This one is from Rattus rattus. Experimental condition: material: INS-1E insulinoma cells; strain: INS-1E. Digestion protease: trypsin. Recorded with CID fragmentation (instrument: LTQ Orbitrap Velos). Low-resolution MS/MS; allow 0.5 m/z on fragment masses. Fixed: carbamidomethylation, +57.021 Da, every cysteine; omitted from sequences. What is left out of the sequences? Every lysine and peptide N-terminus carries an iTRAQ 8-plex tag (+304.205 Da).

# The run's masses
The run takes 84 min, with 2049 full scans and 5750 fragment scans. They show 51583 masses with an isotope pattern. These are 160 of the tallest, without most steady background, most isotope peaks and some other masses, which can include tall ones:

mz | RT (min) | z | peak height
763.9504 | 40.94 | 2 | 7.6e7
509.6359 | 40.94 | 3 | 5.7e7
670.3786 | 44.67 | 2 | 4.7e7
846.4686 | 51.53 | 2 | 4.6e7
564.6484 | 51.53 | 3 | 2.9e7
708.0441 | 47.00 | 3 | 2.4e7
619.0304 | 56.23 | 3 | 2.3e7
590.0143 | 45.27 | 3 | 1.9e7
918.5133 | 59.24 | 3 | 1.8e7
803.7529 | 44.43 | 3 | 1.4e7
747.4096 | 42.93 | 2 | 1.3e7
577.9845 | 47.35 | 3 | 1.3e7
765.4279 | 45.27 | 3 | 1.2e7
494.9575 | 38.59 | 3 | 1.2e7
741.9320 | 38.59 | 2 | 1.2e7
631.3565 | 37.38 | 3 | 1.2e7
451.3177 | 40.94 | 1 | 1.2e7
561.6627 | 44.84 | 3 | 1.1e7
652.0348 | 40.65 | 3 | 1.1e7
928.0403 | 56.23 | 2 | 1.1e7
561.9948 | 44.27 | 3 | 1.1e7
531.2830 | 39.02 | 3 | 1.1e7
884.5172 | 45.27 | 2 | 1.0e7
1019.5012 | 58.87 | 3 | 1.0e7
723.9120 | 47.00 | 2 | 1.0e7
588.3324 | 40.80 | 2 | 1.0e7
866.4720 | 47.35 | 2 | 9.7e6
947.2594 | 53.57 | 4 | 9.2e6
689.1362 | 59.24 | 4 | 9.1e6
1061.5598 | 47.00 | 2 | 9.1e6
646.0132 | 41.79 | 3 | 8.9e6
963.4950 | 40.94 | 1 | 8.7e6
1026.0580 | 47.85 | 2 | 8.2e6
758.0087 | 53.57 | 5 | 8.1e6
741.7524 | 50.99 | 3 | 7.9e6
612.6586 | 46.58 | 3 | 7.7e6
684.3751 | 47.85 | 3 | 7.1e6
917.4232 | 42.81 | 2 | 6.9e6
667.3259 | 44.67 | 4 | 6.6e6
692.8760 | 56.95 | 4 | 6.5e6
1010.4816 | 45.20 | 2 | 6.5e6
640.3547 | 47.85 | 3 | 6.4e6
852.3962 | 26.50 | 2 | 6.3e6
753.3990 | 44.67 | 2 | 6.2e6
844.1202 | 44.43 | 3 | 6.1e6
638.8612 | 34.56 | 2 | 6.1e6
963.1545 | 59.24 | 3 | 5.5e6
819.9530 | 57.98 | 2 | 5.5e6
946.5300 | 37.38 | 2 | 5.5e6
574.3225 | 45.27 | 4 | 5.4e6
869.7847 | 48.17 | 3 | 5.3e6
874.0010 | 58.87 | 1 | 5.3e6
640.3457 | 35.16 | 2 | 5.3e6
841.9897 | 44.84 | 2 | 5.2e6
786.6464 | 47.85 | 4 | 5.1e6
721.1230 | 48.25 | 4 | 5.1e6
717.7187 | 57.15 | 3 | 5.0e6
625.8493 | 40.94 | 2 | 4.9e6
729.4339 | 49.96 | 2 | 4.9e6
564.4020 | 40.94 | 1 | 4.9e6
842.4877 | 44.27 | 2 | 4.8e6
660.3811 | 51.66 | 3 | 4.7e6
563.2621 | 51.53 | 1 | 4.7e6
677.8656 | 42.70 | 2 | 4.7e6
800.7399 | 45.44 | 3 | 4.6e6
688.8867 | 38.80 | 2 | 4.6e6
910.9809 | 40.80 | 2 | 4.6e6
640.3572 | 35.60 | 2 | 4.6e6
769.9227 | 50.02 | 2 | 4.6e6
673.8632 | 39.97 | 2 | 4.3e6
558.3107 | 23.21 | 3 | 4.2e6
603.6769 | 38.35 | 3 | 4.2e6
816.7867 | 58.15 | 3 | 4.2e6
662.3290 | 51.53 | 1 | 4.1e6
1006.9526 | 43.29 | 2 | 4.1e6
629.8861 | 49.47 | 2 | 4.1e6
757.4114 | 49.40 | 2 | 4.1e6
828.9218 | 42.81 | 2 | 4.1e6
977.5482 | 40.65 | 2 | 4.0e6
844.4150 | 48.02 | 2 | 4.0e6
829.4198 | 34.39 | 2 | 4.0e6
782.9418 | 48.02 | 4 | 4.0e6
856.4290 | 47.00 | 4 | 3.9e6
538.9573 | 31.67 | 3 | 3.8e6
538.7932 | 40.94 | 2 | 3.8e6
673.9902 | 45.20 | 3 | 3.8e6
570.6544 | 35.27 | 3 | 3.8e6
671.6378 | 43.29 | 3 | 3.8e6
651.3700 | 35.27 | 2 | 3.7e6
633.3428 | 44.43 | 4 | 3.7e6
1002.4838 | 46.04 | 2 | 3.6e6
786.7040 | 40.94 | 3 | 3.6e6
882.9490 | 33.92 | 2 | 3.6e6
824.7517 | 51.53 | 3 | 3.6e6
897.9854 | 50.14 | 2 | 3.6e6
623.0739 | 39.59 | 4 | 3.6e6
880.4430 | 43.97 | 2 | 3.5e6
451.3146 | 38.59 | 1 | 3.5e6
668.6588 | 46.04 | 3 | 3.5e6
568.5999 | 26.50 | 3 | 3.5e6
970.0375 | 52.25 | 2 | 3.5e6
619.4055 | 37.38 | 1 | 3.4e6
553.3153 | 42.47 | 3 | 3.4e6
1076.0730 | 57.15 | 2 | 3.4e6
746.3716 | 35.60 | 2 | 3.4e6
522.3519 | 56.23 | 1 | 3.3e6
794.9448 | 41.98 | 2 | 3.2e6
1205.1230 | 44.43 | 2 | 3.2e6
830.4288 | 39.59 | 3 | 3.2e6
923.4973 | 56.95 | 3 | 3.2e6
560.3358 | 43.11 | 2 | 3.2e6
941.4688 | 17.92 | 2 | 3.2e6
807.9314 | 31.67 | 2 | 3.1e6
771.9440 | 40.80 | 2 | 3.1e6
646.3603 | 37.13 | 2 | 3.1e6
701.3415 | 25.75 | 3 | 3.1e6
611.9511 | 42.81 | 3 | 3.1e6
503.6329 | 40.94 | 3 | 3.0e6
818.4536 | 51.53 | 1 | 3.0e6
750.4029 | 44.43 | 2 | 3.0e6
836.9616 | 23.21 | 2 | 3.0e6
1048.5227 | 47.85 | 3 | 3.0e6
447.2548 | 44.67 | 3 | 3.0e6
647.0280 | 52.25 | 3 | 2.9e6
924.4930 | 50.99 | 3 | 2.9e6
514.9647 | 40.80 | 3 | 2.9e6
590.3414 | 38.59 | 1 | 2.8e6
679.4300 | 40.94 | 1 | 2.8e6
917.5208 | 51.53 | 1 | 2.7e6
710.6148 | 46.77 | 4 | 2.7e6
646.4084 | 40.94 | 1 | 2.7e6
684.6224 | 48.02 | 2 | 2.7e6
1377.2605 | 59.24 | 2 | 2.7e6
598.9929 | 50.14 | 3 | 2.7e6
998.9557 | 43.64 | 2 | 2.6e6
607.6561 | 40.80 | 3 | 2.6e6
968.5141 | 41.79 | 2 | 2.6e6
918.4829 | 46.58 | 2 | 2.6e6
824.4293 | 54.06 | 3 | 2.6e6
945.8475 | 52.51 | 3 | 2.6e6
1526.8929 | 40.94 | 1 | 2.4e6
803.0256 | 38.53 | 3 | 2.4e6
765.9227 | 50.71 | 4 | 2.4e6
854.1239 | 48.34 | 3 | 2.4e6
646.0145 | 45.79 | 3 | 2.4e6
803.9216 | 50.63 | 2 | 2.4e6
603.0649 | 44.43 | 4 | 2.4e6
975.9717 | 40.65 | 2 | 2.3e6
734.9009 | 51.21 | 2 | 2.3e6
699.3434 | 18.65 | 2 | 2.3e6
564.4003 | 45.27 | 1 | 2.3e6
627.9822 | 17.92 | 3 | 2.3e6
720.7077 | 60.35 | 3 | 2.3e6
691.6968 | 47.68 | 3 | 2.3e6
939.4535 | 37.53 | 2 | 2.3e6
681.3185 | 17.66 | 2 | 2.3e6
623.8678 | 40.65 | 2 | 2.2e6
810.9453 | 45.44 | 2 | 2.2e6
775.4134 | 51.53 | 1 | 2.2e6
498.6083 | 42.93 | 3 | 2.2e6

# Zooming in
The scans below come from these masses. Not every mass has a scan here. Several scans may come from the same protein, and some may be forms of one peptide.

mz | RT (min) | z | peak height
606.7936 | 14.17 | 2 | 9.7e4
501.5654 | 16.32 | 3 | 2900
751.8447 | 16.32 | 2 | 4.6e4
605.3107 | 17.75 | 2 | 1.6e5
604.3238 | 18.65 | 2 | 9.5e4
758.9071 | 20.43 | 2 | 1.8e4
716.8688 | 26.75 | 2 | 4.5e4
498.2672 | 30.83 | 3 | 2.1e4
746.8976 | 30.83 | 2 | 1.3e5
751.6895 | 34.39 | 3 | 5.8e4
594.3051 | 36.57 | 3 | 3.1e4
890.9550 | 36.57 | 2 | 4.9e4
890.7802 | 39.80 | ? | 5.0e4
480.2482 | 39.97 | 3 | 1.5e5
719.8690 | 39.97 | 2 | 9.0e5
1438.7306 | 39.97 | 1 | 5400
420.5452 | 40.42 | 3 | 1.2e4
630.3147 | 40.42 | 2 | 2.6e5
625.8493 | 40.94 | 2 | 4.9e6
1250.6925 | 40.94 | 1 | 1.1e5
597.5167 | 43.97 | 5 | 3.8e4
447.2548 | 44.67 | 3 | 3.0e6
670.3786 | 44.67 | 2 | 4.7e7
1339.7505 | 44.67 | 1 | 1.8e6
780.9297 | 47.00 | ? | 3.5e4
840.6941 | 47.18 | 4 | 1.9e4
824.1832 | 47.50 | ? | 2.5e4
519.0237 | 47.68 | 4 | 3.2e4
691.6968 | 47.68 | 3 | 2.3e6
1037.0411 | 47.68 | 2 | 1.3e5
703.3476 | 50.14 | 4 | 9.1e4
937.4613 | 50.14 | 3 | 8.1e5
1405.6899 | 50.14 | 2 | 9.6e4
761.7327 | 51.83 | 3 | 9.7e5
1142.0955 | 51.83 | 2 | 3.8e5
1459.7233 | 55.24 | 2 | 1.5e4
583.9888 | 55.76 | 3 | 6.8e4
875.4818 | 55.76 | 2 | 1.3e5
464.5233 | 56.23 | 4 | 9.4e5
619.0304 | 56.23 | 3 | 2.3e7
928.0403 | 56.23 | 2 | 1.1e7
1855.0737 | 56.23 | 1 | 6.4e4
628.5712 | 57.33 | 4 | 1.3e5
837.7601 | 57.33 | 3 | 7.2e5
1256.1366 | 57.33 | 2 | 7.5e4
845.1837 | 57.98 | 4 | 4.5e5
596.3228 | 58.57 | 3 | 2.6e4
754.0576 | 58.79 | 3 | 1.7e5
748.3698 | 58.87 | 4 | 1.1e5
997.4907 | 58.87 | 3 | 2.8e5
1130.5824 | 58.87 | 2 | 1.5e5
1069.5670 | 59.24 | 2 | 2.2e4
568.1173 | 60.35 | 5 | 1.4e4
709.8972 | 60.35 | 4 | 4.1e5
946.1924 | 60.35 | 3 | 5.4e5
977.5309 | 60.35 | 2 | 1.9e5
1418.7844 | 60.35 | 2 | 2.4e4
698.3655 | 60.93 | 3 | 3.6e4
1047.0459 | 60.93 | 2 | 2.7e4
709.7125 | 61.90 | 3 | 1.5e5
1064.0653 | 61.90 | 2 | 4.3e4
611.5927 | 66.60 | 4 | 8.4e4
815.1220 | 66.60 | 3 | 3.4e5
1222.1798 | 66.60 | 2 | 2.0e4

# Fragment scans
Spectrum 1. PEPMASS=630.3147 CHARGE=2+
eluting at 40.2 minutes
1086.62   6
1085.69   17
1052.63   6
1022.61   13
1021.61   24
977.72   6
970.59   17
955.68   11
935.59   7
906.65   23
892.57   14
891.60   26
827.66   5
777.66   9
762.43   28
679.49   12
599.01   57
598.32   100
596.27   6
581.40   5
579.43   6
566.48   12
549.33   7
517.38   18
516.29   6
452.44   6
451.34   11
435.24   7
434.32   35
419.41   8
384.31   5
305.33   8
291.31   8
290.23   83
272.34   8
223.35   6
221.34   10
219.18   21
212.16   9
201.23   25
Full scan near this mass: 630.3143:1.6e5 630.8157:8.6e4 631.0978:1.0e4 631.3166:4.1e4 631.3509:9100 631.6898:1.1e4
Matched peaks:
ion	m/z
y2 +DR	290.23
y3 +E	419.41
y4 +F	566.48
y5 +L	679.49
b1 +E	434.32
b2 +M(+15.99)	581.40
b5 +LFE	970.59
b6 +D	1085.69
y2-H2O	272.34
y4-NH3	549.33
b1+i	435.24
b6+i	1086.62
Peptide candidates:
#1 EM(+15.99)LFEDR (secure)
Protein: Round spermatid basic protein 1-like (Rsbn1l, A0A8I6AD71, Rattus norvegicus)

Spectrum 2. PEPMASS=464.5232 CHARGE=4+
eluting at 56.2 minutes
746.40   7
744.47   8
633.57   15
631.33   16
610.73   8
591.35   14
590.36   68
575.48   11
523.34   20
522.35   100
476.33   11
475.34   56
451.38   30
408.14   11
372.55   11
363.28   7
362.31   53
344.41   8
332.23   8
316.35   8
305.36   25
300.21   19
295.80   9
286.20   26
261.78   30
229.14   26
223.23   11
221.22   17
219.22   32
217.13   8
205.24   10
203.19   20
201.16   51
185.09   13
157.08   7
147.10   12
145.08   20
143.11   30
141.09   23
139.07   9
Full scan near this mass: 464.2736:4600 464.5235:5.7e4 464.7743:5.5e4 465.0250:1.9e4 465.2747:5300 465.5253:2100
Matched peaks:
ion	m/z
y1 +K	451.38
y2 +A	522.35
y2(2+)	261.78
y9(2+)	633.57
b1 +G	362.31
b2 +I	475.34
b3 +D	590.36
b8(2+)	575.48
b9(2+) +A	610.73
b1+i	363.28
b2+i	476.33
y2+i	523.34
b3+i	591.35
Peptide candidates:
#1 GIDPFSLDALAK (probable)
Protein: T-complex protein 1 subunit zeta (Cct6a, F7ELS2, Rattus norvegicus)

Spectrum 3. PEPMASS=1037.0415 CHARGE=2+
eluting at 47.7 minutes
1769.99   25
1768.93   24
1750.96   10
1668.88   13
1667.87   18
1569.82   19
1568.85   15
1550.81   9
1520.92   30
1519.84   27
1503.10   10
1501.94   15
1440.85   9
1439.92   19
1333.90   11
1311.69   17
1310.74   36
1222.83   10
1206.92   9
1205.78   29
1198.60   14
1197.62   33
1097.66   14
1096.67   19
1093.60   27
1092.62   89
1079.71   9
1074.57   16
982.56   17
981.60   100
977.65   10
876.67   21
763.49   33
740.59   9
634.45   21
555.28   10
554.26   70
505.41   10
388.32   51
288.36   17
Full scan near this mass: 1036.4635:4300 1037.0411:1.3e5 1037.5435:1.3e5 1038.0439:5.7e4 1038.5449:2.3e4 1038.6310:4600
Matched peaks:
ion	m/z
y2 +LR	288.36
y4 +HE	554.26
y6 +AD	740.59
y8 +LQ	981.60
y9 +D	1096.67
y10 +T	1197.62
y11 +L	1310.74
y12 +E	1439.92
y13 +E	1568.85
y14 +V	1667.87
b2 +TV	505.41
b3 +E	634.45
b4 +E	763.49
b5 +L	876.67
b6 +T	977.65
b7 +D	1092.62
b8 +L	1205.78
b9 +Q	1333.90
b11 +AD	1519.84
y13-H2O	1550.81
b7-H2O	1074.57
b11-H2O	1501.94
b13-NH3	1768.93
y4+i	555.28
y8+i	982.56
b7+i	1093.60
y9+i	1097.66
y10+i	1198.60
b8+i	1206.92
y11+i	1311.69
y12+i	1440.85
b11-H2O+i	1503.10
b11+i	1520.92
y14+i	1668.88
b13-NH3+i	1769.99
Peptide candidates:
#1 TVEELTDLQADHELR (secure)
Protein: Cilia- and flagella-associated protein 418 (Cfap418, Q6AY71, Rattus norvegicus)

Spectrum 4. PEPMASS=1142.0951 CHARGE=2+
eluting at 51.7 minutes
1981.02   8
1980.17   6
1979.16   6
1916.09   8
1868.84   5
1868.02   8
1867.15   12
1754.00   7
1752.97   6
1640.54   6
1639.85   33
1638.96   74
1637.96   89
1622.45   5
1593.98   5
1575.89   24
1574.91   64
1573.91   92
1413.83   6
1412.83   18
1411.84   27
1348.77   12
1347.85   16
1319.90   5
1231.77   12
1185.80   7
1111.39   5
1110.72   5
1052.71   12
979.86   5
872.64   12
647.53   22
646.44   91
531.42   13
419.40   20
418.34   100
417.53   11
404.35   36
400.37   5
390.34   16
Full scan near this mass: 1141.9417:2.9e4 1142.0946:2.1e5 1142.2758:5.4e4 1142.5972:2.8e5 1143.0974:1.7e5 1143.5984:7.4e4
Matched peaks:
ion	m/z
y10	1052.71
y13 +PYV	1411.84
y15 +PE	1637.96
b1 +L	418.34
b3 +LD	646.44
b5 +PE	872.64
b8 +PYV	1231.77
a1	390.34
y5 or b2	531.42
b1+i	419.40
b3+i	647.53
y13+i	1412.83
y15+i	1638.96
Peptide candidates:
#1 LLDPEPYVGEM(+15.99)STATLAR (probable)
Protein: Cullin-associated NEDD8-dissociated protein 2 (Cand2, Q9R0L4, Rattus norvegicus)

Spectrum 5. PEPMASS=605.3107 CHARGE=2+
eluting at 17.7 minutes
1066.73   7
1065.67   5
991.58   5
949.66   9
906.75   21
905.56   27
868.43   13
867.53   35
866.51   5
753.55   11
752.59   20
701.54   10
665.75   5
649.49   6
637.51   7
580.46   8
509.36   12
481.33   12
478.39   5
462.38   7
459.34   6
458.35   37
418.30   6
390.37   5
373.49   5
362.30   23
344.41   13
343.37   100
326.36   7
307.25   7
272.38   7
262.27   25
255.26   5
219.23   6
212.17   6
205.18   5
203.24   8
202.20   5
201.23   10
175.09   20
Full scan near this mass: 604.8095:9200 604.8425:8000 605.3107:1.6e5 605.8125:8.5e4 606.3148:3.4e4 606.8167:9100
Matched peaks: none made
Peptide candidates: no reliable match

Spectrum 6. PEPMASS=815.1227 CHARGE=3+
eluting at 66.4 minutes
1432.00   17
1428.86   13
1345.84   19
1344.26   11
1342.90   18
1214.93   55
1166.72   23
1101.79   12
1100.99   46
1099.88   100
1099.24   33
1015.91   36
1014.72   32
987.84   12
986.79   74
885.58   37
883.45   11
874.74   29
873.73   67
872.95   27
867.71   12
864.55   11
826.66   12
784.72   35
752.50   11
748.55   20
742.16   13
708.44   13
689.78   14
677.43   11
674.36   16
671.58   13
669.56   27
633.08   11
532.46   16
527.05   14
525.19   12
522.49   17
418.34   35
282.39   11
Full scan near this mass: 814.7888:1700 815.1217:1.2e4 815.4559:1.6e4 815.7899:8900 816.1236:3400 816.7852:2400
Matched peaks:
ion	m/z
y2 +W(+31.99)K	669.56
y4 +TD	885.58
y5 +E	1014.72
b1 +I	418.34
b6	873.73
b7 +L	986.79
b8 +I	1099.88
b9 +D	1214.93
b10 +Q	1342.90
b4-H2O	671.58
y3 or b5-H2O	784.72
b6+i	874.74
b7+i	987.84
b8+i	1100.99
Peptide candidates:
#1 ILGTLALIDQSETDW(+31.99)K (probable)
Protein: inorganic diphosphatase (Ppa2, D4A830, Rattus norvegicus)

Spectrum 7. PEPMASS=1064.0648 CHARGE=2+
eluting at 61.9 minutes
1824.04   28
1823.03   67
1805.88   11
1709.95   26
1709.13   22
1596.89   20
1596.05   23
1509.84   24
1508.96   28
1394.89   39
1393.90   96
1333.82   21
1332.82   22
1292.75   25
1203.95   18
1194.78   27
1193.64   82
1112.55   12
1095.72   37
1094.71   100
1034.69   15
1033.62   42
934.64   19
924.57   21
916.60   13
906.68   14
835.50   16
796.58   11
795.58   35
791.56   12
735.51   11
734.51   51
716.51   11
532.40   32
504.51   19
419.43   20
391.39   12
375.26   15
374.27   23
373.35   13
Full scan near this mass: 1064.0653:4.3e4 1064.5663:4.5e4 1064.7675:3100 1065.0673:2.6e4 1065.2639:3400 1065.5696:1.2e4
Matched peaks:
ion	m/z
y7	795.58
y8 +E	924.57
y10 +GL	1094.71
y11 +V	1193.64
y12 +V	1292.75
y13 +T	1393.90
y14 +D	1508.96
y15 +S	1596.05
y16 +L	1709.13
b1 +N	419.43
b2 +L	532.40
b4 +SD	734.51
b5 +T	835.50
b6 +V	934.64
b7 +V	1033.62
b9 +GL	1203.95
b10 +E	1332.82
y3-H2O	373.35
y3-NH3	374.27
b4-H2O	716.51
b6-H2O	916.60
b15-H2O	1805.88
a2	504.51
a6	906.68
y3 or a1	391.39
b4+i	735.51
y7+i	796.58
b7+i	1034.69
y10+i	1095.72
y11+i	1194.78
b10+i	1333.82
y13+i	1394.89
y14+i	1509.84
y15+i	1596.89
y16+i	1709.95
Peptide candidates:
#1 NLSDTVVGLESFIGSER (secure)
Protein: Elongator complex protein 4 (Elp4, F1M086, Rattus norvegicus)

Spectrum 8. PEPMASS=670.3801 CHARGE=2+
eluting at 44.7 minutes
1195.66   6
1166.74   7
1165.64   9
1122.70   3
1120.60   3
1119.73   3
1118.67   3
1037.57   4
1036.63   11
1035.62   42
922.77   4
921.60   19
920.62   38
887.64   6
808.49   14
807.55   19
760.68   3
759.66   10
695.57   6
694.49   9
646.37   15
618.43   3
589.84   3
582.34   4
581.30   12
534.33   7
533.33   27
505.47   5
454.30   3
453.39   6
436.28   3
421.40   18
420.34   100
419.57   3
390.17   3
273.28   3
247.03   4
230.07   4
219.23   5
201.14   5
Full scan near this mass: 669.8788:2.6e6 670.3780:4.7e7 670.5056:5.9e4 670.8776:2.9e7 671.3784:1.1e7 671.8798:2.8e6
Matched peaks:
ion	m/z
y3 +YDR	453.39
y4 +Q	581.30
y5 +I	694.49
y6 +L	807.55
y7 +I	920.62
b1 +D	420.34
b2 +I	533.33
b3 +L	646.37
b4 +I	759.66
b5 +Q	887.64
b7 +YD	1165.64
y2-NH3	273.28
y3-NH3	436.28
a2	505.47
a3	618.43
b1+i	421.40
b2+i	534.33
y4+i	582.34
b4+i	760.68
y7+i	921.60
b7+i	1166.74
Peptide candidates:
#1 DILIQYDR (secure)
Protein: Small ribosomal subunit protein uS9 (Rps16, P62250, Rattus norvegicus)

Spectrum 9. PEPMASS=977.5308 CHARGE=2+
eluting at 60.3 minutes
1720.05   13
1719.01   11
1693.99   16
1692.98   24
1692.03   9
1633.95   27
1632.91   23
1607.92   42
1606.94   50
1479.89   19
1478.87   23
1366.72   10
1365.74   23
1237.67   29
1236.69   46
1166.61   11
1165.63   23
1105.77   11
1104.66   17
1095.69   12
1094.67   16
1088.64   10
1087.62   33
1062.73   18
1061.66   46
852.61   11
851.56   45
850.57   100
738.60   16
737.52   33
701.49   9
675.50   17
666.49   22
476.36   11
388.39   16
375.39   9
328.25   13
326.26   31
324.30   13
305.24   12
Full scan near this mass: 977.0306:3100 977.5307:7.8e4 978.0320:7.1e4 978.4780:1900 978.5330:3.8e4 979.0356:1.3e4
Matched peaks:
ion	m/z
y3 +ISR	375.39
y4 +T	476.36
b4	675.50
b12	1478.87
b14 +TI	1692.98
y10-NH3	1104.66
y10-NH3+i	1105.77
b14+i	1693.99
Peptide candidates:
#1 LGSLSARSDSEATISR (uncertain)
#2 LGSLSARDSSEATISR (outside chance)
Protein: Centrosomal protein 170 (Cep170, A0A0G2K315, Rattus norvegicus), if the peptide is right

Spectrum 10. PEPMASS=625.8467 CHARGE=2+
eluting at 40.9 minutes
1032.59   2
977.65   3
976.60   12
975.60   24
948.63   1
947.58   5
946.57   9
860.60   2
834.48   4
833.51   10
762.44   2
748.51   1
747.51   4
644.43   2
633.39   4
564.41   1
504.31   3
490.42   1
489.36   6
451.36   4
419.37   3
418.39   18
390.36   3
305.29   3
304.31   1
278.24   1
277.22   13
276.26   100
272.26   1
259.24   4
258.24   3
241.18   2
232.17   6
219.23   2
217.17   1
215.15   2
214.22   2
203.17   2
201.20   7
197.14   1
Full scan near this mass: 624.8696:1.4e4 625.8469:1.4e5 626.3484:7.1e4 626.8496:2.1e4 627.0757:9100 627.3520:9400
Matched peaks:
ion	m/z
y2 +TR	276.26
y4 +LD	504.31
y5 +E	633.39
y6 +E	762.44
y7 +A	833.51
b1 +L	418.39
b2 +A	489.36
b4 +EE	747.51
b5 +L	860.60
b6 +D	975.60
y2-H2O	258.24
y2-NH3	259.24
a1	390.36
b1+i	419.37
b2+i	490.42
b4+i	748.51
y7+i	834.48
b6+i	976.60
Peptide candidates:
#1 LAEELDTR (secure)
Protein: E3 ubiquitin-protein ligase NEDD4 (Nedd4, Q62940, Rattus norvegicus)

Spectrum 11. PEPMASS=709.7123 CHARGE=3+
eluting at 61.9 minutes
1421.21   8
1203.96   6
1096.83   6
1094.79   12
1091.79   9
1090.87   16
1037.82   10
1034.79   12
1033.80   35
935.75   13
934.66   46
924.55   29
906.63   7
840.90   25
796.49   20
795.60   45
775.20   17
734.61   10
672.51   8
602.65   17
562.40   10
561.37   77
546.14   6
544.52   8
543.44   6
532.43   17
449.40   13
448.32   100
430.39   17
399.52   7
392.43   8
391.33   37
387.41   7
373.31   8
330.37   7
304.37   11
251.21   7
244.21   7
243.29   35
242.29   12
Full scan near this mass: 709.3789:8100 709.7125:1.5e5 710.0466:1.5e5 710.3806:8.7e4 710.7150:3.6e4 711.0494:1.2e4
Same neutral mass as scan 7, at another charge and at about the same time. The peaks in common include that scan's b2, b4, b6, b7, b9, y7, y8 and y10.
Matched peaks:
ion	m/z
y2 +ER	304.37
y3 +S	391.33
y4 +G	448.32
y5 +I	561.37
y7 +SF	795.60
y8 +E	924.55
y9 +L	1037.82
y10 +G	1094.79
b2 +NL	532.43
b4 +SD	734.61
b6 +TV	934.66
b7 +V	1033.80
b8 +G	1090.87
b8(2+)	546.14
b9 +L	1203.96
b9(2+)	602.65
b13(2+)	840.90
y3-H2O	373.31
y4-H2O	430.39
y5-H2O	543.44
y5-NH3	544.52
b12-H2O(2+)	775.20
y3+i	392.43
y4+i	449.40
y5+i	562.40
y7+i	796.49
b6+i	935.75
b7+i	1034.79
b8+i	1091.79
Peptide candidates:
#1 NLSDTVVGLESFIGSER (secure)
Protein: Elongator complex protein 4 (Elp4, F1M086, Rattus norvegicus)

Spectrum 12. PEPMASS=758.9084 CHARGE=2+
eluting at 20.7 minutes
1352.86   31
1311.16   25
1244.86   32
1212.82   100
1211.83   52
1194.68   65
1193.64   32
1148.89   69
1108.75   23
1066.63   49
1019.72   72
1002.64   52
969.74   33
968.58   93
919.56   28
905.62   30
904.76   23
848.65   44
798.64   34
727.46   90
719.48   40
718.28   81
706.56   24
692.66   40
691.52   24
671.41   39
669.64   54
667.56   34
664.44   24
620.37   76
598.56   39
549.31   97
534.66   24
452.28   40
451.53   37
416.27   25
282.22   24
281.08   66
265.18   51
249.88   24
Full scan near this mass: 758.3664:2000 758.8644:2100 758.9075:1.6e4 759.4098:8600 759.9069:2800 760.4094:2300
Matched peaks:
ion	m/z
y1 +K	451.53
y2 +M(+15.99)	598.56
y3 +A	669.64
y4 +E	798.64
y6 +AV	968.58
b2 +ED	549.31
b3 +A	620.37
b5 +VE	848.65
b6 +A	919.56
b7 +M(+15.99)	1066.63
a4	691.52
y6+i	969.74
Peptide candidates:
#1 EDAVEAM(+15.99)K (secure)
Protein: APOBEC1 complementation factor (A1cf, Q923K9, Rattus norvegicus)

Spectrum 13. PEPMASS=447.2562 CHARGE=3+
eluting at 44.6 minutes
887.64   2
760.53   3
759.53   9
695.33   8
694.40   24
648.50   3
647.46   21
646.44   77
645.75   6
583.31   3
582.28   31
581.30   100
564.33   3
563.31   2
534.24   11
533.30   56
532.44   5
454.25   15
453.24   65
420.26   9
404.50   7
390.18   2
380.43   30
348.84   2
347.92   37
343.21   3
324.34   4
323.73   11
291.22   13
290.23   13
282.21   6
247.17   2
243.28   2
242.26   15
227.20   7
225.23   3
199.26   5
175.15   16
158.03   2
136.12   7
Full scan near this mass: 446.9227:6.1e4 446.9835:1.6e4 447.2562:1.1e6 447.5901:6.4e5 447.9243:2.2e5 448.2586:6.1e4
Same neutral mass as scan 8, at another charge and at about the same time. Shared peaks include scan 8's b1, b2, b3, b4, b5, y3, y4 and y5.
Matched peaks:
ion	m/z
y1 +R	175.15
y2 +D	290.23
y3 +Y	453.24
y3(2+)	227.20
y4 +Q	581.30
y4(2+)	291.22
y5 +I	694.40
y5(2+)	347.92
y6(2+) +L	404.50
b1 +D	420.26
b2 +I	533.30
b3 +L	646.44
b3(2+)	323.73
b4 +I	759.53
b4(2+)	380.43
b5 +Q	887.64
y1-NH3	158.03
y4-H2O	563.31
y4-NH3	564.33
y4-H2O(2+)	282.21
immonium Y	136.12
y3+i	454.25
b2+i	534.24
y4+i	582.28
b3+i	647.46
y5+i	695.33
b4+i	760.53
Peptide candidates:
#1 DILIQYDR (secure)
Protein: Small ribosomal subunit protein uS9 (Rps16, P62250, Rattus norvegicus)

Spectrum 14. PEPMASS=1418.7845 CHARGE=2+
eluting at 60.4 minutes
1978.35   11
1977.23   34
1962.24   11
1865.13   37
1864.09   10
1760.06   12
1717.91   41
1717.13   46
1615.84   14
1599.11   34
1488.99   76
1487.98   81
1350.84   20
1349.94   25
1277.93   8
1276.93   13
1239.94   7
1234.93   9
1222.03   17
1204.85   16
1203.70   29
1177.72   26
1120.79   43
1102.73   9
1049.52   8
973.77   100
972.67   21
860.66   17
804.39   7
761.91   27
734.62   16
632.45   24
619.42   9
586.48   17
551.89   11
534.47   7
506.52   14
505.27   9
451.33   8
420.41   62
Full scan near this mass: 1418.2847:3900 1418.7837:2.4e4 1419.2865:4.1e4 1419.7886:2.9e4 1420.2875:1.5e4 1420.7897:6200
Matched peaks:
ion	m/z
y1 +K	451.33
y7	1177.72
y8 +V	1276.93
y10 +PN	1487.98
y11 +Q	1615.84
y12 +T	1717.13
y13 +F	1864.09
y14 +L	1977.23
b1 +D	420.41
b3 +IV	632.45
b5 +EV	860.66
b6 +L	973.77
b7 +F	1120.79
b8 +T	1222.03
b9 +Q	1349.94
b7-H2O	1102.73
y8+i	1277.93
b9+i	1350.84
y10+i	1488.99
y14+i	1978.35
Peptide candidates:
#1 DIVEVLFTQPNVELNQQNK (secure)
Protein: Osteoclast-stimulating factor 1 (Ostf1, Q6P686, Rattus norvegicus)

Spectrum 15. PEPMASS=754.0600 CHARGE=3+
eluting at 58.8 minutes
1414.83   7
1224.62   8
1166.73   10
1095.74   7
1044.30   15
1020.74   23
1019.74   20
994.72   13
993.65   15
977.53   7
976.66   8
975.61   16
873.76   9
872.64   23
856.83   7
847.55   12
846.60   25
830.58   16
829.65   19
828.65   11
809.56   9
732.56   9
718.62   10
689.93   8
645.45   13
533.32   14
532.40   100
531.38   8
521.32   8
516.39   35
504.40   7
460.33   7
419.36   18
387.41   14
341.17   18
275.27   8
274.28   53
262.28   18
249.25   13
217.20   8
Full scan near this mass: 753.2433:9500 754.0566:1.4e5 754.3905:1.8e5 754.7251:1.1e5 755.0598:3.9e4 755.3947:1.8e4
Matched peaks:
ion	m/z
y2 +VR	274.28
y3 +I	387.41
y4 +E	516.39
y5 +E	645.45
y6 +S	732.56
y7 +N	846.60
y8 +F	993.65
b1 +N	419.36
b2 +I	532.40
b5 +PQD	872.64
b6 +F	1019.74
b7 +F	1166.73
b9 +TF	1414.83
y8-H2O	975.61
a2	504.40
b2+i	533.32
y7+i	847.55
b5+i	873.76
y8-H2O+i	976.66
y8+i	994.72
Peptide candidates:
#1 NIPQDFFTFNSEEIVR (probable)
Protein: Ectonucleotide pyrophosphatase/phosphodiesterase family member 3 (Enpp3, P97675, Rattus norvegicus)

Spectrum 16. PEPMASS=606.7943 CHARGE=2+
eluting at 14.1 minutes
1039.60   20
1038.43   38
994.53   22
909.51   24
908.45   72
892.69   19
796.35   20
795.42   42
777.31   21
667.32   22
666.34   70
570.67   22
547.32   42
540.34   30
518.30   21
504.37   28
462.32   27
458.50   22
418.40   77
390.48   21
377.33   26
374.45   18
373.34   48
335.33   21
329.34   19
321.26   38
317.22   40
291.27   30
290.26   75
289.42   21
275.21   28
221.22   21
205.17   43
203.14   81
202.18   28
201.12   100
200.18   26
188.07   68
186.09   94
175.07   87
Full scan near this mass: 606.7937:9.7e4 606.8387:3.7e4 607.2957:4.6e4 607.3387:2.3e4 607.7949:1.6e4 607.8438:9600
Matched peaks:
ion	m/z
y1 +R	175.07
y2 +D	290.26
y5 +SCE	666.34
y6 +E	795.42
b1 +L	418.40
b2 +E	547.32
b6	1038.43
y6-H2O	777.31
a1	390.48
y5+i	667.32
y6+i	796.35
b6+i	1039.60
Peptide candidates:
#1 LESCEDR (probable)
Protein: Dystonin (Dst, A0A8I5ZQD4, Rattus norvegicus)

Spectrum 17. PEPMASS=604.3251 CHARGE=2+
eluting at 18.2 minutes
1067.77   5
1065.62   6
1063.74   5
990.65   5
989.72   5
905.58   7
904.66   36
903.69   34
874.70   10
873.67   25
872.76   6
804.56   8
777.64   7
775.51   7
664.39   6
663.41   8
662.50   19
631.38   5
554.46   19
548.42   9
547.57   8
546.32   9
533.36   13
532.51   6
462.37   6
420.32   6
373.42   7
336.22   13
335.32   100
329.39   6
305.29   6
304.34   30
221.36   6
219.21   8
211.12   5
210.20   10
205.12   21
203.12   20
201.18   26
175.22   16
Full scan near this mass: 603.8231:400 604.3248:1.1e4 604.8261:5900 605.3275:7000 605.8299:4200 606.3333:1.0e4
Matched peaks:
ion	m/z
y1 +R	175.22
y2 +E	304.34
y4 +IE	546.32
b1 +D	420.32
b2 +L	533.36
b3 +E	662.50
b4 +I	775.51
b5 +E	904.66
b3+i	663.41
b5+i	905.58
Peptide candidates:
#1 DLEIEER (uncertain)
#2 DLELEER (uncertain)
Protein: Ankyrin repeat domain-containing protein 11 (Ankrd11, A0A8I6AA00, Rattus norvegicus)

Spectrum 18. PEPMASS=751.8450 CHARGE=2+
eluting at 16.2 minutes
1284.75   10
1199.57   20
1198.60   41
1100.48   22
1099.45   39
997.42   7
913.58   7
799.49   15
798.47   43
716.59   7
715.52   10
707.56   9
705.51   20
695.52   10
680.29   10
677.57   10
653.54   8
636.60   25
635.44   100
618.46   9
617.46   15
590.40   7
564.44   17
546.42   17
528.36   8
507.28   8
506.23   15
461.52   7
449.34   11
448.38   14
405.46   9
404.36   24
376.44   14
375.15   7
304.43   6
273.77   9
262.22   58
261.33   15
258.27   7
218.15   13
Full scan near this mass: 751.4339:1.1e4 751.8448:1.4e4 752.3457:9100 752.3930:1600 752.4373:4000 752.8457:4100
Matched peaks:
ion	m/z
y4	449.34
y5 +G	506.23
y6 +E	635.44
y7 +Y	798.47
y8 +D	913.58
y10 +GE	1099.45
b1 +V	404.36
b2 +G	461.52
b3 +E	590.40
b4 +D	705.51
b6 +YE	997.42
y3-NH3	375.15
y6-H2O	617.46
y8-H2O(2+)	448.38
a1	376.44
a4	677.57
y6+i	636.60
y7+i	799.49
y10+i	1100.48
Peptide candidates:
#1 VGEDYEGGGCR (secure)
Protein: Procollagen-lysine,2-oxoglutarate 5-dioxygenase 1 (Plod1, Q63321, Rattus norvegicus)

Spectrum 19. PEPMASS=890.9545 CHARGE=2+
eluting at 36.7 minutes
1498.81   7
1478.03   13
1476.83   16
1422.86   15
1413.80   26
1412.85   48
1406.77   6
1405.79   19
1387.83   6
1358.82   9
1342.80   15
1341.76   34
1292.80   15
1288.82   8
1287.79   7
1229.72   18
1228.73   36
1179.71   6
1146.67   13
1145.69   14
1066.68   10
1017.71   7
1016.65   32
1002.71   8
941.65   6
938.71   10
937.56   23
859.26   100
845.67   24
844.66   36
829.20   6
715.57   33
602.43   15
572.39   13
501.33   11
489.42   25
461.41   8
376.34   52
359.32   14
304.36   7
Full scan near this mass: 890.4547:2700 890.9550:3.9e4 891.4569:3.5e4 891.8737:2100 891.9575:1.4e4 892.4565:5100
Matched peaks:
ion	m/z
y3 +PSR	359.32
y5 +AA	501.33
y6 +T	602.43
y7 +I	715.57
y8 +E	844.66
y10 +GD	1016.65
y11 +E	1145.69
y12 +M(+15.99)	1292.80
y13 +L	1405.79
b1 +A	376.34
b2 +L	489.42
b6	937.56
b7 +E	1066.68
b8 +I	1179.71
b11 +TAA	1422.86
y9-H2O	941.65
y13-H2O	1387.83
a2	461.41
y8+i	845.67
b6+i	938.71
y10+i	1017.71
y13+i	1406.77
Peptide candidates:
#1 ALM(+15.99)EGDEITAAPSR (secure)
Protein: Cilia- and flagella-associated protein 410 (RGD1309594, A6JK53, Rattus norvegicus)

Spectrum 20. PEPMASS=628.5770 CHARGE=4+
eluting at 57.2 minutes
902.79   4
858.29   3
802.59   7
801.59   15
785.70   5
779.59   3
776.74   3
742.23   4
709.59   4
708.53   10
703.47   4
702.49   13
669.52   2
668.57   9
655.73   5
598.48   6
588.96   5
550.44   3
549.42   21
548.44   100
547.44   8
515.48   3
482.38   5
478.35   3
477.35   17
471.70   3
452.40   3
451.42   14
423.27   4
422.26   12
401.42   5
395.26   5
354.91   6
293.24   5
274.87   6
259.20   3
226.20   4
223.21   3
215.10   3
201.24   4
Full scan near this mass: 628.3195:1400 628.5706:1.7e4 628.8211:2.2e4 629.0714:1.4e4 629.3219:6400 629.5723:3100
Matched peaks:
ion	m/z
y1 +K	451.42
y2 +P	548.44
y2(2+)	274.87
y3 +C	708.53
y3(2+)	354.91
y4 +A	779.59
y6(2+) +SY	515.48
y7(2+) +F	588.96
b2 +GD	477.35
b4 +PQ	702.49
b5 +V	801.59
b7(2+) +YE	547.44
b9(2+) +EL	668.57
y1+i	452.40
b2+i	478.35
y2+i	549.42
b4+i	703.47
y3+i	709.59
b5+i	802.59
Peptide candidates:
#1 GDPQVYEELFSYACPK (probable)
Protein: Eukaryotic translation initiation factor 3 subunit L (Eif3l, A0A8I5ZLD0, Rattus norvegicus)

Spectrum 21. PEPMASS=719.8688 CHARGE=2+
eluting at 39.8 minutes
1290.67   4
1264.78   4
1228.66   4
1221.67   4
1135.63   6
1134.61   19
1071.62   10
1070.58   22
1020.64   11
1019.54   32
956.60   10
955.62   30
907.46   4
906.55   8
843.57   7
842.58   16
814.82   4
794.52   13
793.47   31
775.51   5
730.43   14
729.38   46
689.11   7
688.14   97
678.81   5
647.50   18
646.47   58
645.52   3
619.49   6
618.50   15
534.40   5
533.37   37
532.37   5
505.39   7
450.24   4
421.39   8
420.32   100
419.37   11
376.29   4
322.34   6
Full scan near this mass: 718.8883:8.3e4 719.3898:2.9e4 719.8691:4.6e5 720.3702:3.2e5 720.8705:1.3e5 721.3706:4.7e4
Matched peaks:
ion	m/z
y3 +CDR	450.24
y6 +PVM(+15.99)	793.47
y7 +L	906.55
y8 +L	1019.54
b1 +D	420.32
b2 +L	533.37
b3 +L	646.47
b5 +PV	842.58
b8 +M(+15.99)CD	1264.78
y6-H2O	775.51
a2	505.39
a3	618.50
b1+i	421.39
b2+i	534.40
b3+i	647.50
y6+i	794.52
b5+i	843.57
y7+i	907.46
y8+i	1020.64
Peptide candidates:
#1 DLLPVM(+15.99)CDR (secure)
Protein: Ubiquitin carboxyl-terminal hydrolase 7 (Usp7, Q4VSI4, Rattus norvegicus)

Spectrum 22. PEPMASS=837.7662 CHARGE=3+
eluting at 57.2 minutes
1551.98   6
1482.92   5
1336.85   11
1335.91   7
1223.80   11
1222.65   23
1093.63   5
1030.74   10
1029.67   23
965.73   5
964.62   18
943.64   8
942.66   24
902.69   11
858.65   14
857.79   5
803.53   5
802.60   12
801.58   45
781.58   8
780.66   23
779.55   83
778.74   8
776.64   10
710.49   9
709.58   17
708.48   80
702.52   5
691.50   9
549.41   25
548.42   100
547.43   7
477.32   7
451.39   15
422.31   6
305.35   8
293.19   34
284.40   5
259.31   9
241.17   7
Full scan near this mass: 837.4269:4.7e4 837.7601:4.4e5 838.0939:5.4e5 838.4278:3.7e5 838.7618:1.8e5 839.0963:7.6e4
Same neutral mass as scan 20, at another charge and at about the same time. Recurring here: that scan's b2, b4, b5, b7(2+), y1, y2, y3 and y4.
Matched peaks:
ion	m/z
y1 +K	451.39
y2 +P	548.42
y3 +C	708.48
y4 +A	779.55
y5 +Y	942.66
y6 +S	1029.67
b2 +GD	477.32
b4 +PQ	702.52
b5 +V	801.58
b6 +Y	964.62
b7 +E	1093.63
b7(2+)	547.43
b8 +E	1222.65
b9 +L	1335.91
b10 +F	1482.92
b13(2+) +SYA	902.69
y3-NH3	691.50
b11-H2O	1551.98
b11-H2O(2+)	776.64
y2+i	549.41
y3+i	709.58
y4+i	780.66
b5+i	802.60
y5+i	943.64
b6+i	965.73
y6+i	1030.74
b8+i	1223.80
Peptide candidates:
#1 GDPQVYEELFSYACPK (probable)
Protein: Eukaryotic translation initiation factor 3 subunit L (Eif3l, A0A8I5ZLD0, Rattus norvegicus)

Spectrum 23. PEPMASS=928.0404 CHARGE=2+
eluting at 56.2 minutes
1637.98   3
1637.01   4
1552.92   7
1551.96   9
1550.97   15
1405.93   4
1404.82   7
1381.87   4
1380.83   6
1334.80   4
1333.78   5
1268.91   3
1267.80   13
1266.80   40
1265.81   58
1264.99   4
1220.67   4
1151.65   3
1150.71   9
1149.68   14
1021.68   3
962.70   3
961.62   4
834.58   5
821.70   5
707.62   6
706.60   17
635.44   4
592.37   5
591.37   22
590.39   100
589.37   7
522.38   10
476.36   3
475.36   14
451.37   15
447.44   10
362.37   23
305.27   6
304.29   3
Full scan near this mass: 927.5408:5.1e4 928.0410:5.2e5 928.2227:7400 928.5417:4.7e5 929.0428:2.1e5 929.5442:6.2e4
The same neutral mass as scan 2, at another charge and at about the same time. Shared peaks include scan 2's b1, b2, b3, y1 and y2.
Matched peaks:
ion	m/z
y1 +K	451.37
y2 +A	522.38
y3 +L	635.44
y4 +A	706.60
y5 +D	821.70
y7 +SL	1021.68
y9 +PF	1265.81
y10 +D	1380.83
b1 +G	362.37
b2 +I	475.36
b3 +D	590.39
b5 +PF	834.58
b8 +SLD	1149.68
b9 +A	1220.67
b10 +L	1333.78
b11 +A	1404.82
a2	447.44
b2+i	476.36
b3+i	591.37
y4+i	707.62
y9+i	1266.80
b10+i	1334.80
y10+i	1381.87
b11+i	1405.93
Peptide candidates:
#1 GIDPFSLDALAK (secure)
Protein: T-complex protein 1 subunit zeta (Cct6a, F7ELS2, Rattus norvegicus)

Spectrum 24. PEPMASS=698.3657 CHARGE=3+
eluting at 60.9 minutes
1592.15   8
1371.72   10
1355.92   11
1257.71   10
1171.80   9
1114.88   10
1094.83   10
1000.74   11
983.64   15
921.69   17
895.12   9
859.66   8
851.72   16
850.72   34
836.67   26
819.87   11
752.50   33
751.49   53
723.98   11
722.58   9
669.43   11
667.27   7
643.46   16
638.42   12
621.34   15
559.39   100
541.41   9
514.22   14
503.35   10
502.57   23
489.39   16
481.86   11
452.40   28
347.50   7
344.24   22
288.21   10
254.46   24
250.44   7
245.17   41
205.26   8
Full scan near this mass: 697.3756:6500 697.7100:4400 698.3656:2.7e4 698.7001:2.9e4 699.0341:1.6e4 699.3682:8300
Matched peaks:
ion	m/z
y2 +LR	288.21
y4 +TL	502.57
y5 +G	559.39
y6 +Y	722.58
y7 +N	836.67
y9 +DY	1114.88
b1 +F	452.40
b3 +EG	638.42
b4 +I	751.49
b5 +V	850.72
b7 +ED	1094.83
b8 +Y	1257.71
b9 +N	1371.72
b11 +YG	1592.15
y5-H2O	541.41
b4+i	752.50
b5+i	851.72
Peptide candidates:
#1 FEGIVEDYNYGTLLR (secure)
Protein: Polysaccharide biosynthesis domain containing 1 (Pbdc1, G3V6C3, Rattus norvegicus)

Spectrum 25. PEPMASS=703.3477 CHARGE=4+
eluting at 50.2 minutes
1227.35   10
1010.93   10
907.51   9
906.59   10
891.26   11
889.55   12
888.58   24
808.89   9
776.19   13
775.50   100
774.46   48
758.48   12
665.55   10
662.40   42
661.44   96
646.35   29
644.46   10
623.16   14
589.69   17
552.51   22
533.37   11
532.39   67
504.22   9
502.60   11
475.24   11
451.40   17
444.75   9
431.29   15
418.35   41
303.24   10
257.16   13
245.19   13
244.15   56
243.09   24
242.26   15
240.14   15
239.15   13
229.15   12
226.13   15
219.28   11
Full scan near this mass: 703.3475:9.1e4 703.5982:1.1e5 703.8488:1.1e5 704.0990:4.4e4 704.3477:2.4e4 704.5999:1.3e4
Matched peaks:
ion	m/z
y2 +QR	303.24
y3 +Q	431.29
y5 +ET	661.44
y6 +I	774.46
b1 +I	418.35
b3 +NN	646.35
b4 +E	775.50
b5 +I	888.58
b12(2+)	891.26
b4-NH3	758.48
b2 or y4	532.39
y10-H2O(2+) or y5-NH3	644.46
y5+i	662.40
b5+i	889.55
Peptide candidates:
#1 INNEIDQLM(+15.99)NQM(+15.99)QQIETQQR (secure)
Protein: Structural maintenance of chromosomes protein 3 (Smc3, P97690, Rattus norvegicus)

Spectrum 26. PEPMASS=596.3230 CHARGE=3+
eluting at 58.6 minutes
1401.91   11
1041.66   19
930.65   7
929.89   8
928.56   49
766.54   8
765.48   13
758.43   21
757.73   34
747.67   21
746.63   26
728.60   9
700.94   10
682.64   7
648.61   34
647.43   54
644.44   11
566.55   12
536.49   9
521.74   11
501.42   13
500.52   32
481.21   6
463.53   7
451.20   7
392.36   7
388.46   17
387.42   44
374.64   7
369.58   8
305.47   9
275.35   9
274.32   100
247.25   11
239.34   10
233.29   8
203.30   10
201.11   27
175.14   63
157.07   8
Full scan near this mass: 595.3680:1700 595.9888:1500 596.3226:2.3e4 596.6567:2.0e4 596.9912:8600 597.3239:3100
Matched peaks:
ion	m/z
y1 +R	175.14
y2 +V	274.32
y3 +I	387.42
y4 +I	500.52
y5 +M(+15.99)	647.43
y6 +V	746.63
b1 +S	392.36
b4 +EED	765.48
b5 +Y	928.56
b6 +L	1041.66
b6(2+)	521.74
b8(2+) +VM(+15.99)	644.44
b9(2+) +I	700.94
b10(2+) +I	757.73
y4+i	501.42
b4+i	766.54
Peptide candidates:
#1 SEEDYLVM(+15.99)IIVR (secure)
Protein: RNA-binding protein 15 (Rbm15, M0R3Z8, Rattus norvegicus)

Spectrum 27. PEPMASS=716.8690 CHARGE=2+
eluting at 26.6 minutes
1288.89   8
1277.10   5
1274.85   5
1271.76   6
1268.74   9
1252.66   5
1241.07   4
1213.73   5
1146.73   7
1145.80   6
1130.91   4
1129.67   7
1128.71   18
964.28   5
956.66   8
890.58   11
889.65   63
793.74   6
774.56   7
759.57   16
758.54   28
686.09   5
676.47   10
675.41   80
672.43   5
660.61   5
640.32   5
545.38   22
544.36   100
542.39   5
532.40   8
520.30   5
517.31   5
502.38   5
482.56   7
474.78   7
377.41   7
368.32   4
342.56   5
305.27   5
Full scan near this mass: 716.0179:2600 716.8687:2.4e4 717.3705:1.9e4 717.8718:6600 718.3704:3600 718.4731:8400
Matched peaks: none made
Peptide candidates: not identified

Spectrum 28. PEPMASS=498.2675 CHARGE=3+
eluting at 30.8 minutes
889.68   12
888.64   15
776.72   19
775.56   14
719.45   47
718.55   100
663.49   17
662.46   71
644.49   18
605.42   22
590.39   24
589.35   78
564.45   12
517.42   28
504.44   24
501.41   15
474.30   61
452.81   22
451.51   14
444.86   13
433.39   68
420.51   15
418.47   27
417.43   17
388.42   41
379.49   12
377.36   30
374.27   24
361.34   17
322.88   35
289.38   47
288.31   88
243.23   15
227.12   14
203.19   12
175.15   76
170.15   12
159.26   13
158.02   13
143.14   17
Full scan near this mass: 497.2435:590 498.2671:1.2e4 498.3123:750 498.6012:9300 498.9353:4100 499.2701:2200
Matched peaks:
ion	m/z
y1 +R	175.15
y2 +L	288.31
y3 +E	417.43
y4 +G	474.30
y5 +D	589.35
y6 +E	718.55
y8 +GI	888.64
y8(2+)	444.86
b1 +Q	433.39
b2 +A	504.44
b3 +T	605.42
b4 +G	662.46
b5 +I	775.56
b5(2+)	388.42
b6(2+) +E	452.81
b4-H2O	644.49
b5-H2O(2+)	379.49
b7-H2O(2+)	501.41
y5+i	590.39
b4+i	663.49
y6+i	719.45
Peptide candidates:
#1 QATGIEDGELR (secure)
Protein: Cullin-4B (Cul4b, A6JMK5, Rattus norvegicus)

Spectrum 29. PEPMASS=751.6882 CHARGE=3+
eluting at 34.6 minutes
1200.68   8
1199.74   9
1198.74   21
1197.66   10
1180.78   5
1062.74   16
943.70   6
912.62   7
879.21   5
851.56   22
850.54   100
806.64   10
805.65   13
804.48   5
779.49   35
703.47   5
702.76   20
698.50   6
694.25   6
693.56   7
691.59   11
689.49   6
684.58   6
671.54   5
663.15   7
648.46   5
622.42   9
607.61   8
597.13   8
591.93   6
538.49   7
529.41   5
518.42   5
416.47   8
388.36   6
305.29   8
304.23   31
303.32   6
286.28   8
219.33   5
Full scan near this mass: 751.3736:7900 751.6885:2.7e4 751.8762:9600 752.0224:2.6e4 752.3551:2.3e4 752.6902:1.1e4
Matched peaks:
ion	m/z
y2 +QR	303.32
y3 +L	416.47
y4 +L	529.41
y5 +C	689.49
y8 +T(-18.01)GN	943.70
y12(2+)	702.76
b5	779.49
b6 +A	850.54
b8 +PD	1062.74
y2-NH3	286.28
y5-H2O	671.54
y12-H2O(2+)	693.56
b6+i	851.56
Peptide candidates:
#1 GSNTDAPDTM(+15.99)T(-18.01)GNCLLQR (outside chance)
#2 GSNTDAPDT(-18.01)M(+15.99)TGNCLLQR (outside chance)
Protein: Ankyrin repeat and FYVE domain containing 1 (Ankfy1, A0A8I5Y6Q8, Rattus norvegicus), if the peptide is right

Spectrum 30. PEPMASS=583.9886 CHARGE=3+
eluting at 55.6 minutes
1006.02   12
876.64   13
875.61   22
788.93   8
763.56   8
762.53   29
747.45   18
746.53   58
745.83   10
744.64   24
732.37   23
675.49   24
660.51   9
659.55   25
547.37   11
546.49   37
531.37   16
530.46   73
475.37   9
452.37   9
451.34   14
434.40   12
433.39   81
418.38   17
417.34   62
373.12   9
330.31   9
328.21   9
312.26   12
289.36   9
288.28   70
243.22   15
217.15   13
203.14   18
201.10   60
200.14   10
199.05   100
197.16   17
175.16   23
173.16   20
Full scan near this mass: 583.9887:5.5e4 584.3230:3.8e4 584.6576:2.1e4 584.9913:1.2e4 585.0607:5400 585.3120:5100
Matched peaks:
ion	m/z
y1 +R	175.16
y2 +L	288.28
y3 +E	417.34
y4 +L	530.46
y5(2+) +E	330.31
y6 +S	746.53
b1 +Q	433.39
b3 +IE	675.49
b4 +S	762.53
b2 or b7(2+)	546.49
y5 or y11(2+)	659.55
b5 or y7	875.61
y3+i	418.38
b1+i	434.40
y4+i	531.37
y6+i	747.45
b4+i	763.56
Peptide candidates:
#1 QIESLESELELR (secure)
Protein: Kinesin family member 4A (Kif4a, E9PSJ3, Rattus norvegicus)

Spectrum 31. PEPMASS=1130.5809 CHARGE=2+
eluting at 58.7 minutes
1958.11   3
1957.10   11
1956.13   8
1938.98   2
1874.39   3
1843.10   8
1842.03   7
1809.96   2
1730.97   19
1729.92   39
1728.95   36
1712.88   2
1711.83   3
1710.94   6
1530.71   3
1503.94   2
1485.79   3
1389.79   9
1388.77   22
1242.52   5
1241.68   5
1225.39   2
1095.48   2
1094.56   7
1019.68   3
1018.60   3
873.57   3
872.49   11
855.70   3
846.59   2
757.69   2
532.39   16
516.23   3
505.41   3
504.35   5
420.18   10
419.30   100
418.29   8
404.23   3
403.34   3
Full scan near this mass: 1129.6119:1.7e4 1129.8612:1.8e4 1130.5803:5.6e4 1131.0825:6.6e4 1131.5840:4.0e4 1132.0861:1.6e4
Same neutral mass as scan 15, at another charge and at about the same time. The peaks in common include scan 15's b1, b2, b5, b6, y4 and y7.
Matched peaks:
ion	m/z
y4	516.23
y7 +NSE	846.59
y9 +TF	1094.56
y10 +F	1241.68
y11 +F	1388.77
y12 +D	1503.94
y14 +PQ	1728.95
y15 +I	1842.03
b1 +N	419.30
b2 +I	532.39
b5 +PQD	872.49
b6 +F	1019.68
y12-H2O	1485.79
y14-H2O	1710.94
a2	504.35
b1+i	420.18
b5+i	873.57
y9+i	1095.48
y11+i	1389.79
y14+i	1729.92
y15+i	1843.10
Peptide candidates:
#1 NIPQDFFTFNSEEIVR (secure)
Protein: Ectonucleotide pyrophosphatase/phosphodiesterase family member 3 (Enpp3, P97675, Rattus norvegicus)

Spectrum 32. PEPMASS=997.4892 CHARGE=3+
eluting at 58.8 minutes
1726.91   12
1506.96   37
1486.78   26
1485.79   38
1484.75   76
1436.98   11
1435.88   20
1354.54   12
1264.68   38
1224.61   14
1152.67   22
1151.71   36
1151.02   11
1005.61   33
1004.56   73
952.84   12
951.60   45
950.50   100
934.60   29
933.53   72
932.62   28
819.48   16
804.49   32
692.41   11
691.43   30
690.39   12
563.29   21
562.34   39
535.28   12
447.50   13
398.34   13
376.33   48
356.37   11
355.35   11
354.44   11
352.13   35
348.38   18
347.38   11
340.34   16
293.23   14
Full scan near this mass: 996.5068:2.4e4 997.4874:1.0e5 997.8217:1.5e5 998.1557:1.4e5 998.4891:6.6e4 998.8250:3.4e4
Matched peaks:
ion	m/z
y9	950.50
y14	1484.75
y18	1726.91
y23(2+)	1151.02
b1 +A	376.33
b2 +A	447.50
b3 +D	562.34
b4 +E	691.43
b5 +L	804.49
b6 +E	933.53
b7 +A	1004.56
b8 +F	1151.71
b9 +L	1264.68
b12 +GGG	1435.88
b13 +A	1506.96
y4-H2O	535.28
a1	348.38
b4+i	692.41
b6+i	934.60
y9+i	951.60
b7+i	1005.61
b8+i	1152.67
b12+i	1436.98
y14+i	1485.79
Peptide candidates:
#1 AADELEAFLGGGAPGSRHPAGGDYEEL (secure)
Protein: Rab-like protein 6 (Rabl6, A6JT87, Rattus norvegicus)

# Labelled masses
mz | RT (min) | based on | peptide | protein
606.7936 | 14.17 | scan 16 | LESCEDR | Dst
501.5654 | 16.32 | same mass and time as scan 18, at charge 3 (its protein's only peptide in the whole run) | VGEDYEGGGCR | Plod1 (rests on one peptide)
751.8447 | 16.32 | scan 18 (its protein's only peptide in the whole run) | VGEDYEGGGCR | Plod1 (rests on one peptide)
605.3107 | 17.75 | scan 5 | not assigned | -
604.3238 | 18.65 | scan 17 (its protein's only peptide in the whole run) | DLEIEER (I or L uncertain) | Ankrd11 (rests on one peptide)
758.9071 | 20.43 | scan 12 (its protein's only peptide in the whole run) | EDAVEAM(+15.99)K | A1cf (rests on one peptide)
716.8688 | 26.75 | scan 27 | not assigned | -
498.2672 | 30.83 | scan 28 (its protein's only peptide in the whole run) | QATGIEDGELR | Cul4b (rests on one peptide)
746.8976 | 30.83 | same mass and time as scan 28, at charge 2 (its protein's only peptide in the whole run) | QATGIEDGELR | Cul4b (rests on one peptide)
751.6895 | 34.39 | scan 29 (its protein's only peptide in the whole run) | GSNTDAPDTM(+15.99)T(-18.01)GNCLLQR (only a guess) | Ankfy1, if the peptide is right (rests on one peptide)
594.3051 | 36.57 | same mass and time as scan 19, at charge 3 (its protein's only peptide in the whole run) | ALM(+15.99)EGDEITAAPSR | Cilia- and flagella-associated protein 410 (A6JK53) (rests on one peptide)
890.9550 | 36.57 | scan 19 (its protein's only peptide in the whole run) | ALM(+15.99)EGDEITAAPSR | Cilia- and flagella-associated protein 410 (A6JK53) (rests on one peptide)
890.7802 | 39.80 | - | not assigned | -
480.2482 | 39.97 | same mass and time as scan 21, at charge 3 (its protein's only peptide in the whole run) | DLLPVM(+15.99)CDR | Usp7 (rests on one peptide)
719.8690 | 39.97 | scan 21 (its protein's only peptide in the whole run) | DLLPVM(+15.99)CDR | Usp7 (rests on one peptide)
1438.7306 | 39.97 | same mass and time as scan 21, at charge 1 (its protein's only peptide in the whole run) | DLLPVM(+15.99)CDR | Usp7 (rests on one peptide)
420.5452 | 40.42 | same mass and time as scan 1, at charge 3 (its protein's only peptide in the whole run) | EM(+15.99)LFEDR | Rsbn1l (rests on one peptide)
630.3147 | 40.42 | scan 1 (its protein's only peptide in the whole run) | EM(+15.99)LFEDR | Rsbn1l (rests on one peptide)
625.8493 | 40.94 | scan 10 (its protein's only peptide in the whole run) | LAEELDTR | Nedd4 (rests on one peptide)
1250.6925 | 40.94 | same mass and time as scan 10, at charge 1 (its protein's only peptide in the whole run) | LAEELDTR | Nedd4 (rests on one peptide)
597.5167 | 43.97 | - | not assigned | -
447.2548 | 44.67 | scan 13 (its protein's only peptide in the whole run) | DILIQYDR | Rps16 (rests on one peptide)
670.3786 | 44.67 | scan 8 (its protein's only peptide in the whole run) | DILIQYDR | Rps16 (rests on one peptide)
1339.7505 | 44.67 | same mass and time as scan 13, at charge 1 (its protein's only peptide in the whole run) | DILIQYDR | Rps16 (rests on one peptide)
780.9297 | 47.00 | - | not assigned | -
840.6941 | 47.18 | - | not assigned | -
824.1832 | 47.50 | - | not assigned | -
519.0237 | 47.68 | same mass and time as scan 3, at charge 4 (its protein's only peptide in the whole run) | TVEELTDLQADHELR | Cfap418 (rests on one peptide)
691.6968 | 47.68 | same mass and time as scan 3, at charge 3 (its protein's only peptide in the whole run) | TVEELTDLQADHELR | Cfap418 (rests on one peptide)
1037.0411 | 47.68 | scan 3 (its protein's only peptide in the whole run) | TVEELTDLQADHELR | Cfap418 (rests on one peptide)
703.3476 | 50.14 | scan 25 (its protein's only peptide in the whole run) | INNEIDQLM(+15.99)NQM(+15.99)QQIETQQR | Smc3 (rests on one peptide)
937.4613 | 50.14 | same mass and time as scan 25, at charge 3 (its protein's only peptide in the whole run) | INNEIDQLM(+15.99)NQM(+15.99)QQIETQQR | Smc3 (rests on one peptide)
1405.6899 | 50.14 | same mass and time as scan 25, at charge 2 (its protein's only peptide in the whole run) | INNEIDQLM(+15.99)NQM(+15.99)QQIETQQR | Smc3 (rests on one peptide)
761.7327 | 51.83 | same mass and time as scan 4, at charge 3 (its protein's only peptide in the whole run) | LLDPEPYVGEM(+15.99)STATLAR | Cand2 (rests on one peptide)
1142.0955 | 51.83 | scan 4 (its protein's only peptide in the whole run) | LLDPEPYVGEM(+15.99)STATLAR | Cand2 (rests on one peptide)
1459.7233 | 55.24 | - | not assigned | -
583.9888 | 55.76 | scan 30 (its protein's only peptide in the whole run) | QIESLESELELR | Kif4a (rests on one peptide)
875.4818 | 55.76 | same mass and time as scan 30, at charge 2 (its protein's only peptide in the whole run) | QIESLESELELR | Kif4a (rests on one peptide)
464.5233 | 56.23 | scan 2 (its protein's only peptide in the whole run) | GIDPFSLDALAK | Cct6a (rests on one peptide)
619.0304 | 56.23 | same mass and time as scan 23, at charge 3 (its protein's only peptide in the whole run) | GIDPFSLDALAK | Cct6a (rests on one peptide)
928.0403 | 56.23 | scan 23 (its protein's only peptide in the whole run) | GIDPFSLDALAK | Cct6a (rests on one peptide)
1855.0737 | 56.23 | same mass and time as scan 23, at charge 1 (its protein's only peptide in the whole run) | GIDPFSLDALAK | Cct6a (rests on one peptide)
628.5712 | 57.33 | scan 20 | GDPQVYEELFSYACPK | Eif3l
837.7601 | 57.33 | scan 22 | GDPQVYEELFSYACPK | Eif3l
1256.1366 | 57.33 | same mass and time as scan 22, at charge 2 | GDPQVYEELFSYACPK | Eif3l
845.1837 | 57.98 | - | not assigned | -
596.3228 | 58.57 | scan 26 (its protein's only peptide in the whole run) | SEEDYLVM(+15.99)IIVR | Rbm15 (rests on one peptide)
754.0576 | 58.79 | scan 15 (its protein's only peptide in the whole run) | NIPQDFFTFNSEEIVR | Enpp3 (rests on one peptide)
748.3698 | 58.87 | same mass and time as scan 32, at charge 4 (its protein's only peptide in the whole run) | AADELEAFLGGGAPGSRHPAGGDYEEL | Rabl6 (rests on one peptide)
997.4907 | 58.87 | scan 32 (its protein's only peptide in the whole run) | AADELEAFLGGGAPGSRHPAGGDYEEL | Rabl6 (rests on one peptide)
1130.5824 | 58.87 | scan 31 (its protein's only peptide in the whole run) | NIPQDFFTFNSEEIVR | Enpp3 (rests on one peptide)
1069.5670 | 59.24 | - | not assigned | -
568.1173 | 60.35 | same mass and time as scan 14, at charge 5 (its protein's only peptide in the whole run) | DIVEVLFTQPNVELNQQNK | Ostf1 (rests on one peptide)
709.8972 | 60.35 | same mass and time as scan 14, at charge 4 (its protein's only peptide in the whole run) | DIVEVLFTQPNVELNQQNK | Ostf1 (rests on one peptide)
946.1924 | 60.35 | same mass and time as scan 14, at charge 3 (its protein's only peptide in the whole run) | DIVEVLFTQPNVELNQQNK | Ostf1 (rests on one peptide)
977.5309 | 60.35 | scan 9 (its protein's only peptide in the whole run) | LGSLSARSDSEATISR (only a guess) | Cep170, if the peptide is right (rests on one peptide)
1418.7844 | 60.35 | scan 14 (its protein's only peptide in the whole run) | DIVEVLFTQPNVELNQQNK | Ostf1 (rests on one peptide)
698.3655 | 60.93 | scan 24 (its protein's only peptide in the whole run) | FEGIVEDYNYGTLLR | Pbdc1 (rests on one peptide)
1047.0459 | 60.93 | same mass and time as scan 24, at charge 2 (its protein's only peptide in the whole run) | FEGIVEDYNYGTLLR | Pbdc1 (rests on one peptide)
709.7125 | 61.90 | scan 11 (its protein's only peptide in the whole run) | NLSDTVVGLESFIGSER | Elp4 (rests on one peptide)
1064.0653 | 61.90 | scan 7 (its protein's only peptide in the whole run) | NLSDTVVGLESFIGSER | Elp4 (rests on one peptide)
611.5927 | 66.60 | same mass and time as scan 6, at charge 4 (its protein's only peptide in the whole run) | ILGTLALIDQSETDW(+31.99)K | Ppa2 (rests on one peptide)
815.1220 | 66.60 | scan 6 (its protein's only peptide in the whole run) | ILGTLALIDQSETDW(+31.99)K | Ppa2 (rests on one peptide)
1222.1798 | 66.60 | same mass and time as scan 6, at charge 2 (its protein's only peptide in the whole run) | ILGTLALIDQSETDW(+31.99)K | Ppa2 (rests on one peptide)